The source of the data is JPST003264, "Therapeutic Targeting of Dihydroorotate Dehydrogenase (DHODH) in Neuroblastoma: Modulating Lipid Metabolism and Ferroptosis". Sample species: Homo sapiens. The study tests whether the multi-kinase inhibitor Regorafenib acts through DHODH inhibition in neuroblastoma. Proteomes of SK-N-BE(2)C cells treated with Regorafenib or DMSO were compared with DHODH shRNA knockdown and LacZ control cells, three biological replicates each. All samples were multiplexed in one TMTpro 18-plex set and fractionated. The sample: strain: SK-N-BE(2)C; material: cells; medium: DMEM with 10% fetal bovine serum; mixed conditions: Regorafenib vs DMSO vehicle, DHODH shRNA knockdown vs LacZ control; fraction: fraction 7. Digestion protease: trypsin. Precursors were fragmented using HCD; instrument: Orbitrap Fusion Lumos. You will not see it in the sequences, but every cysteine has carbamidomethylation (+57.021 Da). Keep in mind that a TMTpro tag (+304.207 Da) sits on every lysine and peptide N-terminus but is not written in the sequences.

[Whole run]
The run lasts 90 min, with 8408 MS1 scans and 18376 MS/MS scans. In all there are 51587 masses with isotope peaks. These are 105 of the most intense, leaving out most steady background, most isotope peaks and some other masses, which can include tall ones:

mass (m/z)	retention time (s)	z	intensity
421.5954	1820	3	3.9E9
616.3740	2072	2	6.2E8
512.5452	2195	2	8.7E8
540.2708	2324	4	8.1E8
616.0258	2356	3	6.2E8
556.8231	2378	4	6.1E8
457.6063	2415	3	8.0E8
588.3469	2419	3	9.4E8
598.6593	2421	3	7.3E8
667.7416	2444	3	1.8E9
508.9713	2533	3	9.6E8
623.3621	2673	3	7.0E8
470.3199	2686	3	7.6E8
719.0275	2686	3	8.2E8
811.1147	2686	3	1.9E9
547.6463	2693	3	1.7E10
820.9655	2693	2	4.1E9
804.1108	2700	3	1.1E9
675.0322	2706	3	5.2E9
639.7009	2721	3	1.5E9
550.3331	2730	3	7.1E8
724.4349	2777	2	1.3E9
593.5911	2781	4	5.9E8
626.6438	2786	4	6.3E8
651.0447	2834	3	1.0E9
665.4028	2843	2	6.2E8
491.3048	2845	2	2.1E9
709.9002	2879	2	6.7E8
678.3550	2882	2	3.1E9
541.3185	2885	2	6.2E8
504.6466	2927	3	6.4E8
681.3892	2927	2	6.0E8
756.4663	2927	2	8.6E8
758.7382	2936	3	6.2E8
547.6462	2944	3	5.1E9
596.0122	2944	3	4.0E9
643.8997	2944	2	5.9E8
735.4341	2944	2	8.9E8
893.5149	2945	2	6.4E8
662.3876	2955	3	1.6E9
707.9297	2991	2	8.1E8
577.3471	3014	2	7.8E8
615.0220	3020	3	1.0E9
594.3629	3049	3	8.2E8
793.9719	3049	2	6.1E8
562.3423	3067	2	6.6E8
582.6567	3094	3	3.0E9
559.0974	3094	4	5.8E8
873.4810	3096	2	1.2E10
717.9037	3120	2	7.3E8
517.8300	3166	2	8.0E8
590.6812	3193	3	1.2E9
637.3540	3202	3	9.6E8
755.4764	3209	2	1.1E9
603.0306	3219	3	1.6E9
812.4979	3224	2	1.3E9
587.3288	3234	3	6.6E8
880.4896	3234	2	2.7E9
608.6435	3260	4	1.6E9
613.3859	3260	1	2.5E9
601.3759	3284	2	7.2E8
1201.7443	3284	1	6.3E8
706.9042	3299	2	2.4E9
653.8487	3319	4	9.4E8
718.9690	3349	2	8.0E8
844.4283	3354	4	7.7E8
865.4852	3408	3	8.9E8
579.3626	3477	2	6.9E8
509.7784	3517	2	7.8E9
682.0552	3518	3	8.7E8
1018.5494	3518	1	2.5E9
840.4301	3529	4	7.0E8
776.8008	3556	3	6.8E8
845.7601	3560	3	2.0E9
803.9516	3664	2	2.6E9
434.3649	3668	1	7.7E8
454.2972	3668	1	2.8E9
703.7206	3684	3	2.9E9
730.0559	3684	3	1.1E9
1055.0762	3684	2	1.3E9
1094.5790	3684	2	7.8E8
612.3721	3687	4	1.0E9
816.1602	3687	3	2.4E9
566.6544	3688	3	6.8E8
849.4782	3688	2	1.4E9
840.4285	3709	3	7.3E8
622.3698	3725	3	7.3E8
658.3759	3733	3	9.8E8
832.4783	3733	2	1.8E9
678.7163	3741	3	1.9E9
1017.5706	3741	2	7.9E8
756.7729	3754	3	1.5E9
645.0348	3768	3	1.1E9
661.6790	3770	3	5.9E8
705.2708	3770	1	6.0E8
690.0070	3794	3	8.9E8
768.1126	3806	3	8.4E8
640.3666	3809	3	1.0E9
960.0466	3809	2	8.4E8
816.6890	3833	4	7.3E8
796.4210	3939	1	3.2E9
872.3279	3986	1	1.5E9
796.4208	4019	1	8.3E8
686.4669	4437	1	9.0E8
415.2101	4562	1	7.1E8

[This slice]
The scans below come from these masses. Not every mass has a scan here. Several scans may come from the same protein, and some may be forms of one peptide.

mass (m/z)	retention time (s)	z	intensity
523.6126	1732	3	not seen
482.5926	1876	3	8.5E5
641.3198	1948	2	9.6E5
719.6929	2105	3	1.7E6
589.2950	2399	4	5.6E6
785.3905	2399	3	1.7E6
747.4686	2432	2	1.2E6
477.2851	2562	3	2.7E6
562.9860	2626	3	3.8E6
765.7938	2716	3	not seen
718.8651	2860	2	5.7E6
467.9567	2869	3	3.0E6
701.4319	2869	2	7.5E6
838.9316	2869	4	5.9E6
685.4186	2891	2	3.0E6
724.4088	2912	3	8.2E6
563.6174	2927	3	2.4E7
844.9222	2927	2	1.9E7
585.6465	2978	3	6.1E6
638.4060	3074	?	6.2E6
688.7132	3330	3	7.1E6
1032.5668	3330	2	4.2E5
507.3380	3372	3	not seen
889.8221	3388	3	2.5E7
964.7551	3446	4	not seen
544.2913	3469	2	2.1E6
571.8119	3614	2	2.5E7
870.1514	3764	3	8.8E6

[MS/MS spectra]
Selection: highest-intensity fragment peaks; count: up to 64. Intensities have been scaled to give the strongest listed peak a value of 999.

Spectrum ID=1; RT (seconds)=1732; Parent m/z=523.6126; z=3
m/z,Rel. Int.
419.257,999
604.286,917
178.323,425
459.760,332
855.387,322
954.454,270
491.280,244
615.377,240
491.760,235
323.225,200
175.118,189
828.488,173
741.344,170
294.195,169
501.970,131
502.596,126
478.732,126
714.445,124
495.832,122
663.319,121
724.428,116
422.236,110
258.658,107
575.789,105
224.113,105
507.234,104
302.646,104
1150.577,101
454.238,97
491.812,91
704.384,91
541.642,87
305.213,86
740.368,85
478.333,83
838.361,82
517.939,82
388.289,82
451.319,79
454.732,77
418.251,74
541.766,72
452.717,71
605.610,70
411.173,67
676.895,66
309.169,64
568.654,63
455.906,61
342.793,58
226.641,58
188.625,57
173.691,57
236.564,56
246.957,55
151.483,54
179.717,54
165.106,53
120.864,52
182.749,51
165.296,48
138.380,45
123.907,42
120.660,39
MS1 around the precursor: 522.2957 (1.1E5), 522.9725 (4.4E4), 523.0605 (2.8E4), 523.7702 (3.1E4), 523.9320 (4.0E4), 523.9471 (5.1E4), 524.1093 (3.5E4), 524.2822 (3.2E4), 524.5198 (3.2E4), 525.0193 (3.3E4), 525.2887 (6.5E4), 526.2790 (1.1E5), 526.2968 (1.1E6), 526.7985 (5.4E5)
Peak assignments: y1 +R = 175.118, y4 +CAT = 507.234, y5 +P = 604.286, y5²⁺ = 302.646, y6 +H = 741.344, y7 +N = 855.387, y8 +V = 954.454, y10 +PV = 1150.577, y10²⁺ = 575.789, b1 +N = 419.257, b3 +PV = 615.377, b4 +V = 714.445, b5 +N = 828.488, y7-NH3 = 838.361, precursor-NH3³⁺ = 517.939, cleaved tag = 305.213
Rank 1: NPVVNHPCATR
Chance of being right: 99%

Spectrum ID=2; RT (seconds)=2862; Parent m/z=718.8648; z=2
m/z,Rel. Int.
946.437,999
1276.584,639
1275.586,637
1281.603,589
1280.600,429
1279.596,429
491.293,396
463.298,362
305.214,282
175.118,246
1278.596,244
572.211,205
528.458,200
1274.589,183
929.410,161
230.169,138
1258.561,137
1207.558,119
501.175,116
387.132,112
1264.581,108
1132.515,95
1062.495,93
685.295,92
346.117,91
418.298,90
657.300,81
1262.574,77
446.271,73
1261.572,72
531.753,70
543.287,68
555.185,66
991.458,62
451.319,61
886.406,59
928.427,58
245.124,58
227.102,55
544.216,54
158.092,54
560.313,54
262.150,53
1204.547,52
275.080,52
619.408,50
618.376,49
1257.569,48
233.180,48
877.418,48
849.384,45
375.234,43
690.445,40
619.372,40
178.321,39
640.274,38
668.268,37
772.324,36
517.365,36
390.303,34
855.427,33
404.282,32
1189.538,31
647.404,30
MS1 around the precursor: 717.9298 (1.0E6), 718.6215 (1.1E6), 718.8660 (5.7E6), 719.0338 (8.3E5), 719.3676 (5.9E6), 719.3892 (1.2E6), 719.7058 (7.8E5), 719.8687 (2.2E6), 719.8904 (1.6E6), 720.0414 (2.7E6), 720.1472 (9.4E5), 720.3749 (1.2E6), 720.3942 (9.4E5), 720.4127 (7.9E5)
Peak assignments: y1 +R = 175.118, y2 +S = 262.150, y3 +L = 375.234, y4 +A = 446.271, y5 +N = 560.313, y7 +EC = 849.384, y8 +P = 946.437, b1 +W = 491.293, b4 +PEC = 877.418, b5 +N = 991.458, b6 +A = 1062.495, y1-NH3 = 158.092, y2-NH3 = 245.124, y5-NH3 = 543.287, y8-H2O = 928.427, y8-NH3 = 929.410, a1 = 463.298, internal CNA = 346.117, internal PEC = 387.132, internal PECN = 501.175, internal PECNA = 572.211, internal PECNAL = 685.295, cleaved tag = 305.214
Rank 1: WPECNALSR
Chance of being right: 99%

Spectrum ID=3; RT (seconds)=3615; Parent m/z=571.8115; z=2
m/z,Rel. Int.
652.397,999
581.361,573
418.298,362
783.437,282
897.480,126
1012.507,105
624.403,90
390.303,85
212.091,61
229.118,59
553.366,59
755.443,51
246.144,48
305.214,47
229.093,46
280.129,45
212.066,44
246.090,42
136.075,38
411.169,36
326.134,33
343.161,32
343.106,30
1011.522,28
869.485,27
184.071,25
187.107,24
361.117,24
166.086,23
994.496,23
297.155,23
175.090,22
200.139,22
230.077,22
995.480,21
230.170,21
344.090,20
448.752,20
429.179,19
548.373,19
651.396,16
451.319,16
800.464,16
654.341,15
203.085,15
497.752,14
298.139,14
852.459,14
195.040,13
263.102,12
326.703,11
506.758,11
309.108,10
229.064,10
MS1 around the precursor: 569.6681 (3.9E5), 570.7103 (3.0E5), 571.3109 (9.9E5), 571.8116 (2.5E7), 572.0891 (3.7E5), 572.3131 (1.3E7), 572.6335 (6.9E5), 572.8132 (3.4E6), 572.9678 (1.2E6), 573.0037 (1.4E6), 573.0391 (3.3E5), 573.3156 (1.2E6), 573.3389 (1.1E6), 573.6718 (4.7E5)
Peak assignments: y2 +NI = 246.144, b1 +L = 418.298, b2 +Y = 581.361, b3 +A = 652.397, b4 +M = 783.437, b5 +N = 897.480, b6 +N = 1011.522, y2-NH3 = 229.118, y3-NH3 = 343.161, b6-NH3 = 994.496, a1 = 390.303, a2 = 553.366, a3 = 624.403, a4 = 755.443, a5 = 869.485, internal AM-CO = 175.090, internal AM = 203.085, internal NN = 229.093, internal MN = 246.090, Imm-Y = 136.075, cleaved tag = 305.214
Rank 1: LYAMNNI
Chance of being right: 99%

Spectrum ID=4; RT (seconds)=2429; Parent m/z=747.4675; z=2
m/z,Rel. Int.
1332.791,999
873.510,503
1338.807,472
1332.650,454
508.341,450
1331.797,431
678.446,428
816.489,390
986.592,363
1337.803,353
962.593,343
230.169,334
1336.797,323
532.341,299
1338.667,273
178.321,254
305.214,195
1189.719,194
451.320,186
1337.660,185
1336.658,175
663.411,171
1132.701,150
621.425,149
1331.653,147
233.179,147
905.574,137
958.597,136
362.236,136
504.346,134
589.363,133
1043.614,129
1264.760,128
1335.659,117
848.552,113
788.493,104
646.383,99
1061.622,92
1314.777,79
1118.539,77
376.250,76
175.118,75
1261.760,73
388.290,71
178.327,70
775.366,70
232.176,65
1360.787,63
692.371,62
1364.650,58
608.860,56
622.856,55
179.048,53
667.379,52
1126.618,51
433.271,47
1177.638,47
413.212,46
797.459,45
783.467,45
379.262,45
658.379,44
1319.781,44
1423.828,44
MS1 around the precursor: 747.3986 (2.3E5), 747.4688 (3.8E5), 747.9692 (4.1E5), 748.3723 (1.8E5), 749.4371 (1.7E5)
Peak assignments: y1 +K = 451.320, y2 +G = 508.341, y3 +L = 621.425, y5 +VQ = 848.552, y6 +G = 905.574, y7 +G = 962.593, b3 +IGG = 532.341, b4 +G = 589.363, b5 +G = 646.383, b7 +VQ = 873.510, b8 +L = 986.592, b9 +G = 1043.614, a3 = 504.346, a8 = 958.597, cleaved tag = 305.214
Rank 1: IGGGGVQLGK
Chance of being right: 75%
Runners-up: GIGGGVQLGK (20%)
The order of two neighbouring residues is in doubt.

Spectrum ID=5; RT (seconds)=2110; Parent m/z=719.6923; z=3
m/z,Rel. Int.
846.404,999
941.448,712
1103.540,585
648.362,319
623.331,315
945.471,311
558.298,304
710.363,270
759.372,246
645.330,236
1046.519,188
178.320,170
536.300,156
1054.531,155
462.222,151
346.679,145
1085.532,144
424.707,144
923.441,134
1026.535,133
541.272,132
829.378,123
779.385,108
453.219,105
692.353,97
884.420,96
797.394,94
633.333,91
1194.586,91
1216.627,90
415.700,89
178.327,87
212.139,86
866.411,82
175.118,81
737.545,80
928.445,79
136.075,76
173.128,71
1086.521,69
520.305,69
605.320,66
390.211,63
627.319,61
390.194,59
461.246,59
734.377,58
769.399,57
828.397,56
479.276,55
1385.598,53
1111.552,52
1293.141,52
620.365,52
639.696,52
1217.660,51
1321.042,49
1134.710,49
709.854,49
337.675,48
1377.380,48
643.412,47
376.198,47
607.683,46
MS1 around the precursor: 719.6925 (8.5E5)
Peak assignments: y1 +R = 175.118, y3 +SQ = 390.211, y4 +A = 461.246, y5 +P = 558.298, y6 +S = 645.330, y7 +N = 759.372, y8 +S = 846.404, y9 +V = 945.471, y10 +T = 1046.519, y11 +G = 1103.540, y12 +L = 1216.627, b2 +SS = 479.276, b3 +G = 536.300, b4 +S = 623.331, b5 +S = 710.363, b6 +S = 797.394, b7 +S = 884.420, b8 +G = 941.448, b9 +L = 1054.531, b10 +G = 1111.552, y5-NH3 = 541.272, y6-H2O = 627.319, y8-H2O = 828.397, y8-NH3 = 829.378, y9-NH3 = 928.445, y11-H2O = 1085.532, y11-NH3 = 1086.521, b4-H2O = 605.320, b5-H2O = 692.353, b6-H2O = 779.385, b7-H2O = 866.411, b8-H2O = 923.441, b11-H2O = 1194.586, a6 = 769.399, a9 = 1026.535
Rank 1: SSGSSSSGLGTVSNSPASQR
Chance of being right: 99%

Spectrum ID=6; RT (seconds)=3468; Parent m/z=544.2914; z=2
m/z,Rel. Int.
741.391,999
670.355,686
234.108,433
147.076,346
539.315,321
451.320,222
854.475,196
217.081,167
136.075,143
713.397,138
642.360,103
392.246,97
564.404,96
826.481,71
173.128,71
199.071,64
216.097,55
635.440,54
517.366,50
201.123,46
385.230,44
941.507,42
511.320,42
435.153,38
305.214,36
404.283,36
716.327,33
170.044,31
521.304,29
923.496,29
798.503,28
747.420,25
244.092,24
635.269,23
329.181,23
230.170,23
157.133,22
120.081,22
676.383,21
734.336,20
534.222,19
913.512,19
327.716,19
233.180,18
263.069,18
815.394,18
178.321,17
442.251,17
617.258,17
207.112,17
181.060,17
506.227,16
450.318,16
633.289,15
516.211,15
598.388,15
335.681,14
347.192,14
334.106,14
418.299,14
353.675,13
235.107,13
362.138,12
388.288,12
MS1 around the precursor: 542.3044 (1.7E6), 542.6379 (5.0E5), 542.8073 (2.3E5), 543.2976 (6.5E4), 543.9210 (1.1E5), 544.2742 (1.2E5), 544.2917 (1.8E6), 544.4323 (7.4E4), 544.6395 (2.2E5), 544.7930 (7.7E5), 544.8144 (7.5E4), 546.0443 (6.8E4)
Peak assignments: y1 +Q = 147.076, y2 +S = 234.108, y3 +L = 347.192, b1 +S = 392.246, b2 +F = 539.315, b3 +M = 670.355, b4 +A = 741.391, b5 +L = 854.475, b6 +S = 941.507, y2-H2O = 216.097, y2-NH3 = 217.081, y3-H2O = 329.181, b2-H2O = 521.304, b6-H2O = 923.496, a2 = 511.320, a3 = 642.360, a4 = 713.397, a5 = 826.481, a6 = 913.512, internal LS-CO = 173.128, internal LS = 201.123, Imm-F = 120.081, cleaved tag = 305.214
Rank 1: SFMALSQ
Chance of being right: 99%

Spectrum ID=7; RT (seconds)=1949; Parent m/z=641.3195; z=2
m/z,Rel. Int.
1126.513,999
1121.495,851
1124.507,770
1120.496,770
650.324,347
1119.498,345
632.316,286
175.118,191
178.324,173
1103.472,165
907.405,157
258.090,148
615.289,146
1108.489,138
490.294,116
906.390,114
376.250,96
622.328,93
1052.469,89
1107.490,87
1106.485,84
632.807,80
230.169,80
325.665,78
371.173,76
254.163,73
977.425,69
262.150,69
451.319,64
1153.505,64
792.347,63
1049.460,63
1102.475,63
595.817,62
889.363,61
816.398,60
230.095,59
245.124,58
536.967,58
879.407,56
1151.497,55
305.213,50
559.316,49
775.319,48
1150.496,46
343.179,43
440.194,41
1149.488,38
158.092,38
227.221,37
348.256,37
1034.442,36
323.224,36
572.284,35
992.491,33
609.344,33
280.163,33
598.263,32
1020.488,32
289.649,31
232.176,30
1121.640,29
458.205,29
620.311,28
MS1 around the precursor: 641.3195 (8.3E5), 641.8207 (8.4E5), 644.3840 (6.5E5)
Peak assignments: y1 +R = 175.118, y2 +S = 262.150, y5 +PCI = 632.316, y6 +C = 792.347, y7 +N = 906.390, b1 +A = 376.250, b2 +N = 490.294, b3 +C = 650.324, b5 +PC = 907.405, b6 +I = 1020.488, y1-NH3 = 158.092, y2-NH3 = 245.124, y5-NH3 = 615.289, y6-NH3 = 775.319, y7-NH3 = 889.363, a1 = 348.256, a3 = 622.328, a5 = 879.407, a6 = 992.491, precursor-NH3²⁺ = 632.807, internal PCI = 371.173, internal PCIS = 458.205, cleaved tag = 305.213
Rank 1: ANCPCISR
Chance of being right: 99%

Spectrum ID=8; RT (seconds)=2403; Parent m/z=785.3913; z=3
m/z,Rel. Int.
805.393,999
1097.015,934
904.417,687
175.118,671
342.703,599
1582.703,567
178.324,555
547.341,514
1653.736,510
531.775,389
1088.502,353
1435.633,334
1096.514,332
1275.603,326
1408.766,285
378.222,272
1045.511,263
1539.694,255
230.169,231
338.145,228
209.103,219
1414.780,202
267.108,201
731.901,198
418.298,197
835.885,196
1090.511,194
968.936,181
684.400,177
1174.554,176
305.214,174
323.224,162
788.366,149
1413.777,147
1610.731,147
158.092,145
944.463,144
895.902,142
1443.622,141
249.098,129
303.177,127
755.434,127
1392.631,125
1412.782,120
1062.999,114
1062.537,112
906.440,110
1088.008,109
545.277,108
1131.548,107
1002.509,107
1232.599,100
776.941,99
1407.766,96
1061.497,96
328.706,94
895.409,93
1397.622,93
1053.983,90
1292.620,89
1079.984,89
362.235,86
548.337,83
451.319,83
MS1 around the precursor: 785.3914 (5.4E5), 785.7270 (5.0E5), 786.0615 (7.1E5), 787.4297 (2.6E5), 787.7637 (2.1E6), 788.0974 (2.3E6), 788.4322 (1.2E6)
Peak assignments: y1 +R = 175.118, y3 +GA = 303.177, y5 +NQ = 545.277, y7 +PY = 805.393, y14²⁺ = 835.885, y15²⁺ +H = 904.417, y16²⁺ +E = 968.936, b1 +L = 418.298, b2 +E = 547.341, b3 +H = 684.400, b3²⁺ = 342.703, b4 +A = 755.434, b4²⁺ = 378.222, b6 +FC = 1062.537, b6²⁺ = 531.775, b8 +TE = 1292.620, y1-NH3 = 158.092, y7-NH3 = 788.366, y8-NH3 = 944.463, y9-NH3 = 1045.511, y10-NH3 = 1174.554, y11-NH3 = 1275.603, y12-NH3 = 1435.633, y13-NH3 = 1582.703, y14-NH3 = 1653.736, y15-H2O²⁺ = 895.409, y15-NH3²⁺ = 895.902, internal HA = 209.103, internal EH-H2O = 249.098, internal EH = 267.108, internal EHA = 338.145, cleaved tag = 305.214
Rank 1: LEHAFCTETRPYNQGAR
Chance of being right: 99%

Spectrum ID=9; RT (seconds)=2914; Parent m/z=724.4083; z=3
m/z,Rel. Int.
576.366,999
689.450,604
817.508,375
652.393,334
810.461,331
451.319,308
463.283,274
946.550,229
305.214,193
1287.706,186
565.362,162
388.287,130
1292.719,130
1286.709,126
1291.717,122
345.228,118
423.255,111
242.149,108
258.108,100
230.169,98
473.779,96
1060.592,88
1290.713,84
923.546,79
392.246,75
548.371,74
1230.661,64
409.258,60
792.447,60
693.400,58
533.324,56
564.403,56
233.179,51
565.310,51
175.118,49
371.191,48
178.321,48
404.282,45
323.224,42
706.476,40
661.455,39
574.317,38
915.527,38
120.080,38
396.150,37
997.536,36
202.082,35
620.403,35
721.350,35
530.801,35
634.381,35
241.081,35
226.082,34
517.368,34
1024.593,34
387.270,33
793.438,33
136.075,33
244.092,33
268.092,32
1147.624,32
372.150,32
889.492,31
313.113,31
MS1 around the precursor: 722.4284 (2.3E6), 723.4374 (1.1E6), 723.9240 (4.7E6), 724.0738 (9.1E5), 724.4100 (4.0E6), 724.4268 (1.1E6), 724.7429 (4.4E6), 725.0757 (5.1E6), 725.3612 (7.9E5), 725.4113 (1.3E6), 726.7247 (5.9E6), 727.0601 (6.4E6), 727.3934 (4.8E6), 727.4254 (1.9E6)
Peak assignments: y1 +K = 451.319, y2 +N = 565.362, y3 +S = 652.393, y5 +SA = 810.461, y6 +L = 923.546, y7 +T = 1024.593, b1 +S = 392.246, b2 +A = 463.283, b3 +I = 576.366, b4 +L = 689.450, b5 +Q = 817.508, b6 +E = 946.550, b7 +N = 1060.592, b8 +S = 1147.624, y3-H2O = 634.381, y5-H2O = 792.447, y5-NH3 = 793.438, b9-H2O = 1230.661, a3 = 548.371, a4 = 661.455, internal NS = 202.082, internal EN-H2O = 226.082, internal LQ = 242.149, internal EN = 244.092, internal QE = 258.108, internal LQE = 371.191, internal QEN = 372.150, cleaved tag = 305.214
Rank 1: SAILQENSTLSASNK
Chance of being right: 99%

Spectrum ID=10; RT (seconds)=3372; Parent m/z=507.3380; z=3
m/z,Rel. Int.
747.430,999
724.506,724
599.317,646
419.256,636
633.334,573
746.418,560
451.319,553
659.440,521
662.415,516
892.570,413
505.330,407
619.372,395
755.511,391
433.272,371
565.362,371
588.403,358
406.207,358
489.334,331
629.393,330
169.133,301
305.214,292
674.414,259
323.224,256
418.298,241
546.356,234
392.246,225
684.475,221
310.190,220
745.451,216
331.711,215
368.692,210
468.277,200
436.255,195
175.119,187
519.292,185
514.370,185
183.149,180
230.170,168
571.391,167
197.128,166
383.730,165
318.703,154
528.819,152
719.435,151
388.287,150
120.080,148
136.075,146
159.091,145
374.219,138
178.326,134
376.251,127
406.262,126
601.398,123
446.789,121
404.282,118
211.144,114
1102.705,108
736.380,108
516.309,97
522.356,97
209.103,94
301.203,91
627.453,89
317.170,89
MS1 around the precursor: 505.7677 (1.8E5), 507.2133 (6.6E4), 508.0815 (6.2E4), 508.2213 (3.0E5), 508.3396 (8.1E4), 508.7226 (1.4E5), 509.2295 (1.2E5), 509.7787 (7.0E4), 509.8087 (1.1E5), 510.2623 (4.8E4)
Peak assignments: y1 +R = 175.119, y4 +LLL = 514.370, y5 +L = 627.453, y6 +P = 724.506, y10 = 1102.705, b1 +L = 418.298, b2 +A = 489.334, b3 +V = 588.403, b4 +A = 659.440, cleaved tag = 305.214
Rank 1: LAVAHPLLLLR
Chance of being right: 99%

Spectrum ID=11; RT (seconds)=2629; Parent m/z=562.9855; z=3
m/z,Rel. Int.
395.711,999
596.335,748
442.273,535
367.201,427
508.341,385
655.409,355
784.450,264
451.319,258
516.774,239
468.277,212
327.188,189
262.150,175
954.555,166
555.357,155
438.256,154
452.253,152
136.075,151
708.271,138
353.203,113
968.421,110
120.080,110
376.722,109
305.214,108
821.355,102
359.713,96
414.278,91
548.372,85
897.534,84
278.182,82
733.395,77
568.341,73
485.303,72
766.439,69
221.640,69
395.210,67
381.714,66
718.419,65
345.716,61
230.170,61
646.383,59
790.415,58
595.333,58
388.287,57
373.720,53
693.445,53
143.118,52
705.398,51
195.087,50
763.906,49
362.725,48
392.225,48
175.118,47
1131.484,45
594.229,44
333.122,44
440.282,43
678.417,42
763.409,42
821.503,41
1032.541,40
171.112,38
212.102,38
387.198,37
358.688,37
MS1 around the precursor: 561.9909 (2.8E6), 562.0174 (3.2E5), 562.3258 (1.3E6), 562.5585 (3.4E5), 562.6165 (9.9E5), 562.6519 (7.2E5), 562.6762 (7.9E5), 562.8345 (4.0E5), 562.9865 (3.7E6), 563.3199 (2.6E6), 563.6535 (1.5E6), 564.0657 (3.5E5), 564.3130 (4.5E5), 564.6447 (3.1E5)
Peak assignments: y1 +K = 451.319, y2 +G = 508.341, y3 +F = 655.409, y4 +E = 784.450, y5 +L = 897.534, y6 +G = 954.555, b1 +Y = 468.277, b2 +Q = 596.335, b3 +H = 733.395, b3²⁺ = 367.201, b4 +G = 790.415, b4²⁺ = 395.711, b5²⁺ +L = 452.253, b6 +E = 1032.541, b6²⁺ = 516.774, y4-H2O = 766.439, b3-NH3²⁺ = 358.688, b4-NH3²⁺ = 387.198, a1 = 440.282, a2 = 568.341, a3 = 705.398, internal GL-CO = 143.118, internal GL = 171.112, internal HG = 195.087, Imm-F = 120.080, Imm-Y = 136.075, cleaved tag = 305.214
Rank 1: YQHGLEFGK
Chance of being right: 99%

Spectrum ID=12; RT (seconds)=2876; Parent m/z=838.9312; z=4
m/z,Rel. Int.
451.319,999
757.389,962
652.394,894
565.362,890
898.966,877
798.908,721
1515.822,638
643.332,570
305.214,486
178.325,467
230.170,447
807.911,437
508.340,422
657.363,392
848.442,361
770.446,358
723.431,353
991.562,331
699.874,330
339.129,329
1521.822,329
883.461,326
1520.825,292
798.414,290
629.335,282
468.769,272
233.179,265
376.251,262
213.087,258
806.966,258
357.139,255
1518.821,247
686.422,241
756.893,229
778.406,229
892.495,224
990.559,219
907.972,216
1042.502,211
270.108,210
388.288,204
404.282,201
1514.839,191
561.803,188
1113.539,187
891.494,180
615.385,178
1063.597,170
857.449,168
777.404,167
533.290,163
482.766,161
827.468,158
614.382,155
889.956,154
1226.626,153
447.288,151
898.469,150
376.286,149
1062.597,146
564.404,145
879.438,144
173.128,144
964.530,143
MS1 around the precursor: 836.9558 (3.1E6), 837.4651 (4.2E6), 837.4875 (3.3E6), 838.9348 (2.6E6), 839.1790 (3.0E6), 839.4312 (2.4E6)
Peak assignments: y1 +K = 451.319, y2 +G = 508.340, y3 +G = 565.362, y4 +S = 652.394, y5 +A = 723.431, y6 +C = 883.461, b3 +TNH = 657.363, b4 +I = 770.446, b5 +G = 827.468, b6 +H = 964.530, b6²⁺ = 482.766, b7²⁺ +T = 533.290, b8²⁺ +G = 561.803, b9²⁺ +Y = 643.332, b10²⁺ +L = 699.874, b11²⁺ +N(+0.98) = 757.389, b12²⁺ +T = 807.911, b13²⁺ +V = 857.449, b14²⁺ +T = 907.972, b12-H2O²⁺ = 798.908, b13-H2O²⁺ = 848.442, b14-H2O²⁺ = 898.966, b21-H2O²⁺ = 1226.626, internal PD = 213.087, internal PDG = 270.108, internal SPDG = 357.139, cleaved tag = 305.214
Rank 1: TNHIGHTGYLN(+0.98)TVTVSPDGSLCASGGK
Chance of being right: 98%

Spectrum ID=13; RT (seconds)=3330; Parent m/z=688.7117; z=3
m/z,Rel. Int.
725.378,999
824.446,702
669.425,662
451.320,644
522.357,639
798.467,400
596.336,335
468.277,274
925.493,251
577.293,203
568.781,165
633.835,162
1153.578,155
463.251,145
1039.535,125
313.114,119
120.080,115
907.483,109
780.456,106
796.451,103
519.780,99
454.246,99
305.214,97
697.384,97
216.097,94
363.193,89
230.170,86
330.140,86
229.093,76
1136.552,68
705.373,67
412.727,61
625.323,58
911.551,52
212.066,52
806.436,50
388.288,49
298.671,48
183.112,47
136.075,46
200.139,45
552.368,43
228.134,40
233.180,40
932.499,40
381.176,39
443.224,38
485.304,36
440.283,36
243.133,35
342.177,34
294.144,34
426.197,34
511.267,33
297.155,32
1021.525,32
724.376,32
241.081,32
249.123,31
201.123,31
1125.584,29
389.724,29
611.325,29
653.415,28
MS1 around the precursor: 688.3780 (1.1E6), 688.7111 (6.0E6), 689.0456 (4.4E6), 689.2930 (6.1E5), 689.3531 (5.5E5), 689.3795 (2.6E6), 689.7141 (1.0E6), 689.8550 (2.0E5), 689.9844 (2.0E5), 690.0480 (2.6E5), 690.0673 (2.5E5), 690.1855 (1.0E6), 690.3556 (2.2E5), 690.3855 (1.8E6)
Peak assignments: y1 +K = 451.320, y2 +A = 522.357, y3 +F = 669.425, y4 +E = 798.467, y5 +L = 911.551, b1 +Y = 468.277, b2 +Q = 596.336, b3 +E = 725.378, b4 +V = 824.446, b5 +T = 925.493, b6 +N = 1039.535, b7 +N = 1153.578, y4-H2O = 780.456, b4-H2O = 806.436, b5-H2O = 907.483, b6-H2O = 1021.525, b7-NH3 = 1136.552, a1 = 440.283, a3 = 697.384, a4 = 796.451, a7 = 1125.584, internal VT-H2O = 183.112, internal NL-CO = 200.139, internal VT = 201.123, internal TN = 216.097, internal NL = 228.134, internal NN = 229.093, internal LE = 243.133, internal TNN = 330.140, internal NNL = 342.177, internal TNNL = 443.224, Imm-F = 120.080, Imm-Y = 136.075, cleaved tag = 305.214
Rank 1: YQEVTNNLEFAK
Chance of being right: 99%

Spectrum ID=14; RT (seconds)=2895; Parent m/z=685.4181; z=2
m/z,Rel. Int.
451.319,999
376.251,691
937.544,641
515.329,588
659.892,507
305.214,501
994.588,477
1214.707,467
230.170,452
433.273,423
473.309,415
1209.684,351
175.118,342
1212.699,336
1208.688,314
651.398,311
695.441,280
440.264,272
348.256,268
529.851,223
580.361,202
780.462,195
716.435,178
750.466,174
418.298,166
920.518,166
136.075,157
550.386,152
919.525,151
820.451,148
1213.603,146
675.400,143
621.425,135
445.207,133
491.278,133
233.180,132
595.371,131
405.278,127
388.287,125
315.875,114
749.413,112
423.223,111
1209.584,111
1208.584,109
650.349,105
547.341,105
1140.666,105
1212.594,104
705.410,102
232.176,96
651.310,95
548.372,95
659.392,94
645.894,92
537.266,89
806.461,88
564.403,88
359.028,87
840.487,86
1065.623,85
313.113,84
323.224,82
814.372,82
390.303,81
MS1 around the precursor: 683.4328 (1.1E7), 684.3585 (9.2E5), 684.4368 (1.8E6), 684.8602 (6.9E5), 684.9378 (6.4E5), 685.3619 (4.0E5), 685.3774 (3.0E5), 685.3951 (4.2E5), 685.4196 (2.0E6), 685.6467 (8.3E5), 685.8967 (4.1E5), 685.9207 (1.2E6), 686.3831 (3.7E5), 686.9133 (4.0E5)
Peak assignments: y1 +K = 451.319, y2 +V = 550.386, y3 +A = 621.425, y4 +E = 750.466, y6 +PF = 994.588, b1 +A = 376.251, b4 +PFE = 749.413, b5 +A = 820.451, b6 +V = 919.525, y5-H2O²⁺ = 440.264, a1 = 348.256, internal PFEA = 445.207, cleaved tag = 305.214
Rank 1: APFEAVK
Chance of being right: 99%

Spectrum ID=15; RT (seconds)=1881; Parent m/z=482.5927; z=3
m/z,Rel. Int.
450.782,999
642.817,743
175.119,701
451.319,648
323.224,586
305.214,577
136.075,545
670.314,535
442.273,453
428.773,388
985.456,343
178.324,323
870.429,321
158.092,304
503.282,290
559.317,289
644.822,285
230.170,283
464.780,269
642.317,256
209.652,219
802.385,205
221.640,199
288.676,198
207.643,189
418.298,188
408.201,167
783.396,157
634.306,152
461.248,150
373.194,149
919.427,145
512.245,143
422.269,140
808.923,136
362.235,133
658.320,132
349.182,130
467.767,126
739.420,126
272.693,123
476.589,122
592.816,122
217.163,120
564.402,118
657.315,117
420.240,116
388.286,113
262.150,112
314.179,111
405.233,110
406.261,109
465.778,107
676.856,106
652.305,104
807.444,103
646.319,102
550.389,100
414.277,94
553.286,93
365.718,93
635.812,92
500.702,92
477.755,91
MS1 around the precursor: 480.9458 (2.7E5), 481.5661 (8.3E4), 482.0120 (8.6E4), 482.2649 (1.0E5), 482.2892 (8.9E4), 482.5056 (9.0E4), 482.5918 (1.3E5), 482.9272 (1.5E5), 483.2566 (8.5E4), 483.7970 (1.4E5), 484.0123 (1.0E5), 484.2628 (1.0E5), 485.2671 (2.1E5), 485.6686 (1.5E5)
Peak assignments: y1 +R = 175.119, y2 +S = 262.150, y3 +S = 349.182, y4 +Y = 512.245, y6 +GT = 670.314, y7 +L = 783.396, y8 +S = 870.429, y9 +D = 985.456, b2²⁺ +RD = 288.676, b6²⁺ = 467.767, b8²⁺ +YS = 592.816, y1-NH3 = 158.092, y6-H2O = 652.305, b2-NH3 = 559.317, precursor-H2O³⁺ = 476.589, Imm-Y = 136.075, cleaved tag = 305.214
Rank 1: RDSLGTYSSR
Chance of being right: 99%

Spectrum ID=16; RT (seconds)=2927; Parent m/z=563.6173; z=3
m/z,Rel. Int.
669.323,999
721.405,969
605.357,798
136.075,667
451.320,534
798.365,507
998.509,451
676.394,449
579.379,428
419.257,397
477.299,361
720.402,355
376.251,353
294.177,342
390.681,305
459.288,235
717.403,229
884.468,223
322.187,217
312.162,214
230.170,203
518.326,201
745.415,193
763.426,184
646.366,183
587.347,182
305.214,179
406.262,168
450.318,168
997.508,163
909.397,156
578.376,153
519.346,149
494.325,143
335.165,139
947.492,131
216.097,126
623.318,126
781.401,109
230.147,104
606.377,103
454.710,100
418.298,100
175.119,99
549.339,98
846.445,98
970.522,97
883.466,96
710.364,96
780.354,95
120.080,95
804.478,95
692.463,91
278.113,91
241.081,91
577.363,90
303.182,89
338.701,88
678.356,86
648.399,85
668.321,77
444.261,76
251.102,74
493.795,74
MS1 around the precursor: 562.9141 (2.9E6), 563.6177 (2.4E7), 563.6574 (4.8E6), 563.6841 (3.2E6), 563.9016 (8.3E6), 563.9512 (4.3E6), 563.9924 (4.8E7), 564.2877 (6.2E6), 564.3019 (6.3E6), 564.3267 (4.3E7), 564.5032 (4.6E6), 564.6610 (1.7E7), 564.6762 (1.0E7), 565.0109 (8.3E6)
Peak assignments: y1 +R = 175.119, y6 = 710.364, y7 +A = 781.401, b1 +N = 419.257, b2 +V = 518.326, b3 +C = 678.356, y6-CH4SO = 646.366, y7-CH4SO = 717.403, y8-CH4SO = 846.445, y9-CH4SO = 947.492, Imm-F = 120.080, cleaved tag = 305.214
Rank 1: NVCTEAGM(+15.99)FAIR
Chance of being right: 90%

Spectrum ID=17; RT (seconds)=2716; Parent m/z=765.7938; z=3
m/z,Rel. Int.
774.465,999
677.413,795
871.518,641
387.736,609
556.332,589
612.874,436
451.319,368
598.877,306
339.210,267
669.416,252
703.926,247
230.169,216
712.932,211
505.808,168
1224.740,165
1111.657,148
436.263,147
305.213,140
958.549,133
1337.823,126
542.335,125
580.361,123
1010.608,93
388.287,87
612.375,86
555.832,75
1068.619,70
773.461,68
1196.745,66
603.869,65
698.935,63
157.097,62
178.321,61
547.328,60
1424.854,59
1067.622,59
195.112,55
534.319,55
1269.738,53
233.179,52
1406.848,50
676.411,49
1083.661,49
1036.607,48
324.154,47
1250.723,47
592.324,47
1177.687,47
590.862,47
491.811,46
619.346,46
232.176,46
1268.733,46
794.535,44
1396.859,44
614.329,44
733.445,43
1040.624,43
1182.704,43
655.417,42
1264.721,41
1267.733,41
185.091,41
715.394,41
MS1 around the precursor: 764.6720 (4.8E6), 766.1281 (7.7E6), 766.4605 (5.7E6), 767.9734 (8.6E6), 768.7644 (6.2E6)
Peak assignments: y1 +K = 451.319, y2 +E = 580.361, y3 +P = 677.413, y3²⁺ = 339.210, y4 +P = 774.465, y4²⁺ = 387.736, y5 +P = 871.518, y5²⁺ = 436.263, y6 +S = 958.549, b2 +GK = 794.535, b4 +SE = 1010.608, b4²⁺ = 505.808, b5 +T = 1111.657, b5²⁺ = 556.332, b6 +I = 1224.740, b6²⁺ = 612.874, b7 +L = 1337.823, b7²⁺ = 669.416, b8 +S = 1424.854, b8²⁺ = 712.932, y9-NH3 = 1268.733, b5-H2O²⁺ = 547.328, b6-H2O²⁺ = 603.869, b8-H2O = 1406.848, b8-H2O²⁺ = 703.926, a5 = 1083.661, a6 = 1196.745, a8 = 1396.859, internal SP-CO = 157.097, internal SP = 185.091, internal PP = 195.112, internal PPE = 324.154, cleaved tag = 305.213, y9-NH3+i = 1269.738
Rank 1: GKSETILSPPPEK
Chance of being right: 99%

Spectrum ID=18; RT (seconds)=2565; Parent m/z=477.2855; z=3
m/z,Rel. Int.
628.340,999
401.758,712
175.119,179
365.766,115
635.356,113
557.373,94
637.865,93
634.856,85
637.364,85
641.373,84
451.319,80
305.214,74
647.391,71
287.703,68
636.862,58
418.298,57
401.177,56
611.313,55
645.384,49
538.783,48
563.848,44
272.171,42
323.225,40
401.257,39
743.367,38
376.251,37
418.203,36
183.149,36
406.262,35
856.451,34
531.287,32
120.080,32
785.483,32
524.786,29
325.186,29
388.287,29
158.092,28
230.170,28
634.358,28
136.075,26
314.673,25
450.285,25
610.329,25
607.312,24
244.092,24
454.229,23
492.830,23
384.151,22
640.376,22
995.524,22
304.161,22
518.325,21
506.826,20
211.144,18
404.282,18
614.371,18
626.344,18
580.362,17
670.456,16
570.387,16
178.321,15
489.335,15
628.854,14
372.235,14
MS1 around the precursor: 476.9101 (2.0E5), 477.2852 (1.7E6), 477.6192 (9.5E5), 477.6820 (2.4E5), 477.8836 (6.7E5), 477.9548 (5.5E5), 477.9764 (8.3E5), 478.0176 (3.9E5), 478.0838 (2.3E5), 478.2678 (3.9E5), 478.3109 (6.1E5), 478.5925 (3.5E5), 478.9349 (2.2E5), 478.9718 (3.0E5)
Peak assignments: y1 +R = 175.119, y2 +E = 304.161, y3 +N = 418.203, y4 +I = 531.287, y5 +P = 628.340, y5²⁺ = 314.673, y6 +D = 743.367, y7 +I = 856.451, b1 +L = 418.298, b2²⁺ +R = 287.703, b4²⁺ +ID = 401.758, b5²⁺ +P = 450.285, b6²⁺ +I = 506.826, b7²⁺ +N = 563.848, y1-NH3 = 158.092, y3-NH3 = 401.177, y5-H2O = 610.329, y5-NH3 = 611.313, y8-NH3 = 995.524, b2-NH3 = 557.373, b3-NH3 = 670.456, b4-NH3 = 785.483, internal PI-CO = 183.149, internal PI = 211.144, internal NE = 244.092, internal PIN = 325.186, internal PINE = 454.229, cleaved tag = 305.214
Rank 1: LRIDPINER
Chance of being right: 99%

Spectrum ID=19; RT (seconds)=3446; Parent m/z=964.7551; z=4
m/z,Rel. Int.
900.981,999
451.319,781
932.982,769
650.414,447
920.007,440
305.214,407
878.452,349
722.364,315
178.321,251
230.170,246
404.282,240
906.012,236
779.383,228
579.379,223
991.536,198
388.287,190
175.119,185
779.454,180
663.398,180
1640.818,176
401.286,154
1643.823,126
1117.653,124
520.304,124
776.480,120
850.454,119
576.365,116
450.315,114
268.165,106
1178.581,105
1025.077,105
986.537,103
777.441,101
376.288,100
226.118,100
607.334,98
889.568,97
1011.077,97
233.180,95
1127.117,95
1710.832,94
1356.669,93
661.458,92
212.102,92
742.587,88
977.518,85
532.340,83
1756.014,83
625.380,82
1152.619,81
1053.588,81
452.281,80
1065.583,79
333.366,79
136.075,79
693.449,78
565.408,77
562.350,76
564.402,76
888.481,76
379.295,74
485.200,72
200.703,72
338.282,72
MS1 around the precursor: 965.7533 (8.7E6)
Peak assignments: y1 +K = 451.319, y2 +Q = 579.379, y3 +A = 650.414, y4 +E = 779.454, y7 +SAQ = 1065.583, y8 +S = 1152.619, b2 +SQ = 520.304, b3 +S = 607.334, b4 +N(+0.98) = 722.364, b5 +G = 779.383, b6 +V = 878.452, b7 +L = 991.536, b12²⁺ = 920.007, b14²⁺ +PL = 1025.077, b15²⁺ +G = 1053.588, b16²⁺ +F = 1127.117, y2-NH3 = 562.350, a6 = 850.454, internal PLG = 268.165, internal TENK = 777.441, cleaved tag = 305.214
Rank 1: SQSN(+0.98)GVLATENKPLGFSFGCSSAQEAQK
Chance of being right: 99%

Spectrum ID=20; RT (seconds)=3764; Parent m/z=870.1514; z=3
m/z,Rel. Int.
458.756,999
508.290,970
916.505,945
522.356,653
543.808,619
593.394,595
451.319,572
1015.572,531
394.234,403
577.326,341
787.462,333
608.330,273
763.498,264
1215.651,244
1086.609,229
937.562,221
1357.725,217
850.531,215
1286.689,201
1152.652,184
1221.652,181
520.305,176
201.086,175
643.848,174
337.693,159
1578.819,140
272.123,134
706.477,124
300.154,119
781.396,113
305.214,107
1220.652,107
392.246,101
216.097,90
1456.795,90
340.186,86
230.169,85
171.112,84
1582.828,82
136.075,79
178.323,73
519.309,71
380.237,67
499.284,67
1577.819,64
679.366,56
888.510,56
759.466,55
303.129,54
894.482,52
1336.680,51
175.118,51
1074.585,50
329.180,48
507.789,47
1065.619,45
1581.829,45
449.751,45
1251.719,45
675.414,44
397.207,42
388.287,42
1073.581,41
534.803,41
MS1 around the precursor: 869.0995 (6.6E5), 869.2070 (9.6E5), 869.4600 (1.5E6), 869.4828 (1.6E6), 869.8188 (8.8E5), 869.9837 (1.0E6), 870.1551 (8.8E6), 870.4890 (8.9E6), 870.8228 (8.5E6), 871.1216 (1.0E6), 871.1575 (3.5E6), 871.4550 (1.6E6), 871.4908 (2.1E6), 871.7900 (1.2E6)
Peak assignments: y1 +K = 451.319, y2 +A = 522.356, y3 +A = 593.394, y4 +L = 706.477, y5 +G = 763.498, y6 +S = 850.531, y7 +S = 937.562, y8 +Q = 1065.619, y9 +S = 1152.652, y10 +V = 1251.719, b1 +S = 392.246, b2 +Q = 520.305, b3 +G = 577.326, b5 +PL = 787.462, b6 +E = 916.505, b7 +V = 1015.572, b8 +A = 1086.609, b9 +E = 1215.651, b10 +A = 1286.689, b11 +A = 1357.725, b12 +V = 1456.795, a5 = 759.466, a6 = 888.510, internal VA = 171.112, internal AE = 201.086, internal SQ = 216.097, internal AEA = 272.123, internal EVA = 300.154, internal SQS = 303.129, internal AAVS = 329.180, internal PLE = 340.186, internal GPLE = 397.207, cleaved tag = 305.214
Rank 1: SQGPLEVAEAAVSQSSGLAAK
Chance of being right: 99%

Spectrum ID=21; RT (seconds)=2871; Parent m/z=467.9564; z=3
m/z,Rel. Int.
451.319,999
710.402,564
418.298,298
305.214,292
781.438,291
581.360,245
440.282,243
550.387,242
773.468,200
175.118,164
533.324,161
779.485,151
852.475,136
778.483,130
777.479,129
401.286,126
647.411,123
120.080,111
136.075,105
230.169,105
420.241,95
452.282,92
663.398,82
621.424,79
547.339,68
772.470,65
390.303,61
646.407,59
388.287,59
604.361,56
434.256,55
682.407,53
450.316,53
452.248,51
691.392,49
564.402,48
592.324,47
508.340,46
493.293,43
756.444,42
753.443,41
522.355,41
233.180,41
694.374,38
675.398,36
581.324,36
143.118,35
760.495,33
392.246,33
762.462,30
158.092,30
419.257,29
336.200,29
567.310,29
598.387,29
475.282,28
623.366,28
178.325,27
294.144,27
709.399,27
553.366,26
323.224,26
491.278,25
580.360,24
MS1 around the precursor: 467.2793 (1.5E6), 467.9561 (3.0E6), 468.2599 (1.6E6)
Peak assignments: y1 +K = 451.319, y2 +V = 550.387, y3 +A = 621.424, b1 +L = 418.298, b2 +Y = 581.360, b3 +E = 710.402, b4 +A = 781.438, b5 +A = 852.475, a1 = 390.303, a2 = 553.366, a3 = 682.407, a4 = 753.443, Imm-Y = 136.075, cleaved tag = 305.214
Rank 1: LYEAAVK
Chance of being right: 99%

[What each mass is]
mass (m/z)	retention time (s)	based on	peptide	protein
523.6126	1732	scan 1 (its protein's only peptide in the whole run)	NPVVNHPCATR	DIAPH2 (rests on one peptide)
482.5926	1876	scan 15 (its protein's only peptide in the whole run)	RDSLGTYSSR	TNKS1BP1 (rests on one peptide)
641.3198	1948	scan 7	ANCPCISR	KDM3B
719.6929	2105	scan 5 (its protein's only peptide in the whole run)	SSGSSSSGLGTVSNSPASQR	PHF8 (rests on one peptide)
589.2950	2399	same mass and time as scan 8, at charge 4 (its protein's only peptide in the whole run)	LEHAFCTETRPYNQGAR	MRI1 (rests on one peptide)
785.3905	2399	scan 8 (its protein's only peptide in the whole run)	LEHAFCTETRPYNQGAR	MRI1 (rests on one peptide)
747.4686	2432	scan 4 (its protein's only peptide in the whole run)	IGGGGVQLGK (uncertain)	DSC2, if the peptide is right (rests on one peptide)
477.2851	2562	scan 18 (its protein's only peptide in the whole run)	LRIDPINER	ATXN3 (rests on one peptide)
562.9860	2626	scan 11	YQHGLEFGK	NAA25
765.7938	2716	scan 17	GKSETILSPPPEK	MACROH2A2
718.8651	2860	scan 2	WPECNALSR	NAA25
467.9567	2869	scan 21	LYEAAVK	NAA25
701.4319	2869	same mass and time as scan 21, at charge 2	LYEAAVK	NAA25
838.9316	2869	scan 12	TNHIGHTGYLN(+0.98)TVTVSPDGSLCASGGK	RACK1
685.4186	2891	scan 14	APFEAVK	KDM3B
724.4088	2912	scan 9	SAILQENSTLSASNK	USP3
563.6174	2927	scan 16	NVCTEAGM(+15.99)FAIR	PSMC6
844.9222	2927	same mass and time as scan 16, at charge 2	NVCTEAGM(+15.99)FAIR	PSMC6
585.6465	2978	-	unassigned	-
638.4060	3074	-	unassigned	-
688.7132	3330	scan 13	YQEVTNNLEFAK	CAPRIN1
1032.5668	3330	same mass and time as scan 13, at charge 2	YQEVTNNLEFAK	CAPRIN1
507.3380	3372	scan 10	LAVAHPLLLLR	INTS1
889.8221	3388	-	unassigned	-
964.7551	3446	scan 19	SQSN(+0.98)GVLATENKPLGFSFGCSSAQEAQK	KDM3B
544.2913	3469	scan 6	SFMALSQ	CAPRIN1
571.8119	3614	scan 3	LYAMNNI	UBE2N
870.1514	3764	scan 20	SQGPLEVAEAAVSQSSGLAAK	MACROH2A2

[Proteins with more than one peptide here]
- Scans 2, 11 and 21: 3 peptides of N-alpha-acetyltransferase 25, NatB auxiliary subunit (NAA25, Q14CX7). These scans cover residues 101-107, 245-253 and 446-454 of its 972 residues.
- Scans 6 and 13: 2 peptides of Caprin-1 (CAPRIN1, Q14444). These scans cover residues 99-110 and 115-121 of its 709 residues.
- Scans 7, 14 and 19: 3 peptides of Lysine-specific demethylase 3B (KDM3B, Q7LBC6). These scans cover residues 490-517, 789-795 and 1122-1129 of its 1761 residues.
- Scans 17 and 20: 2 peptides of Core histone macro-H2A.2 (MACROH2A2, Q9P0M6). These scans cover residues 122-134 and 251-271 of its 372 residues.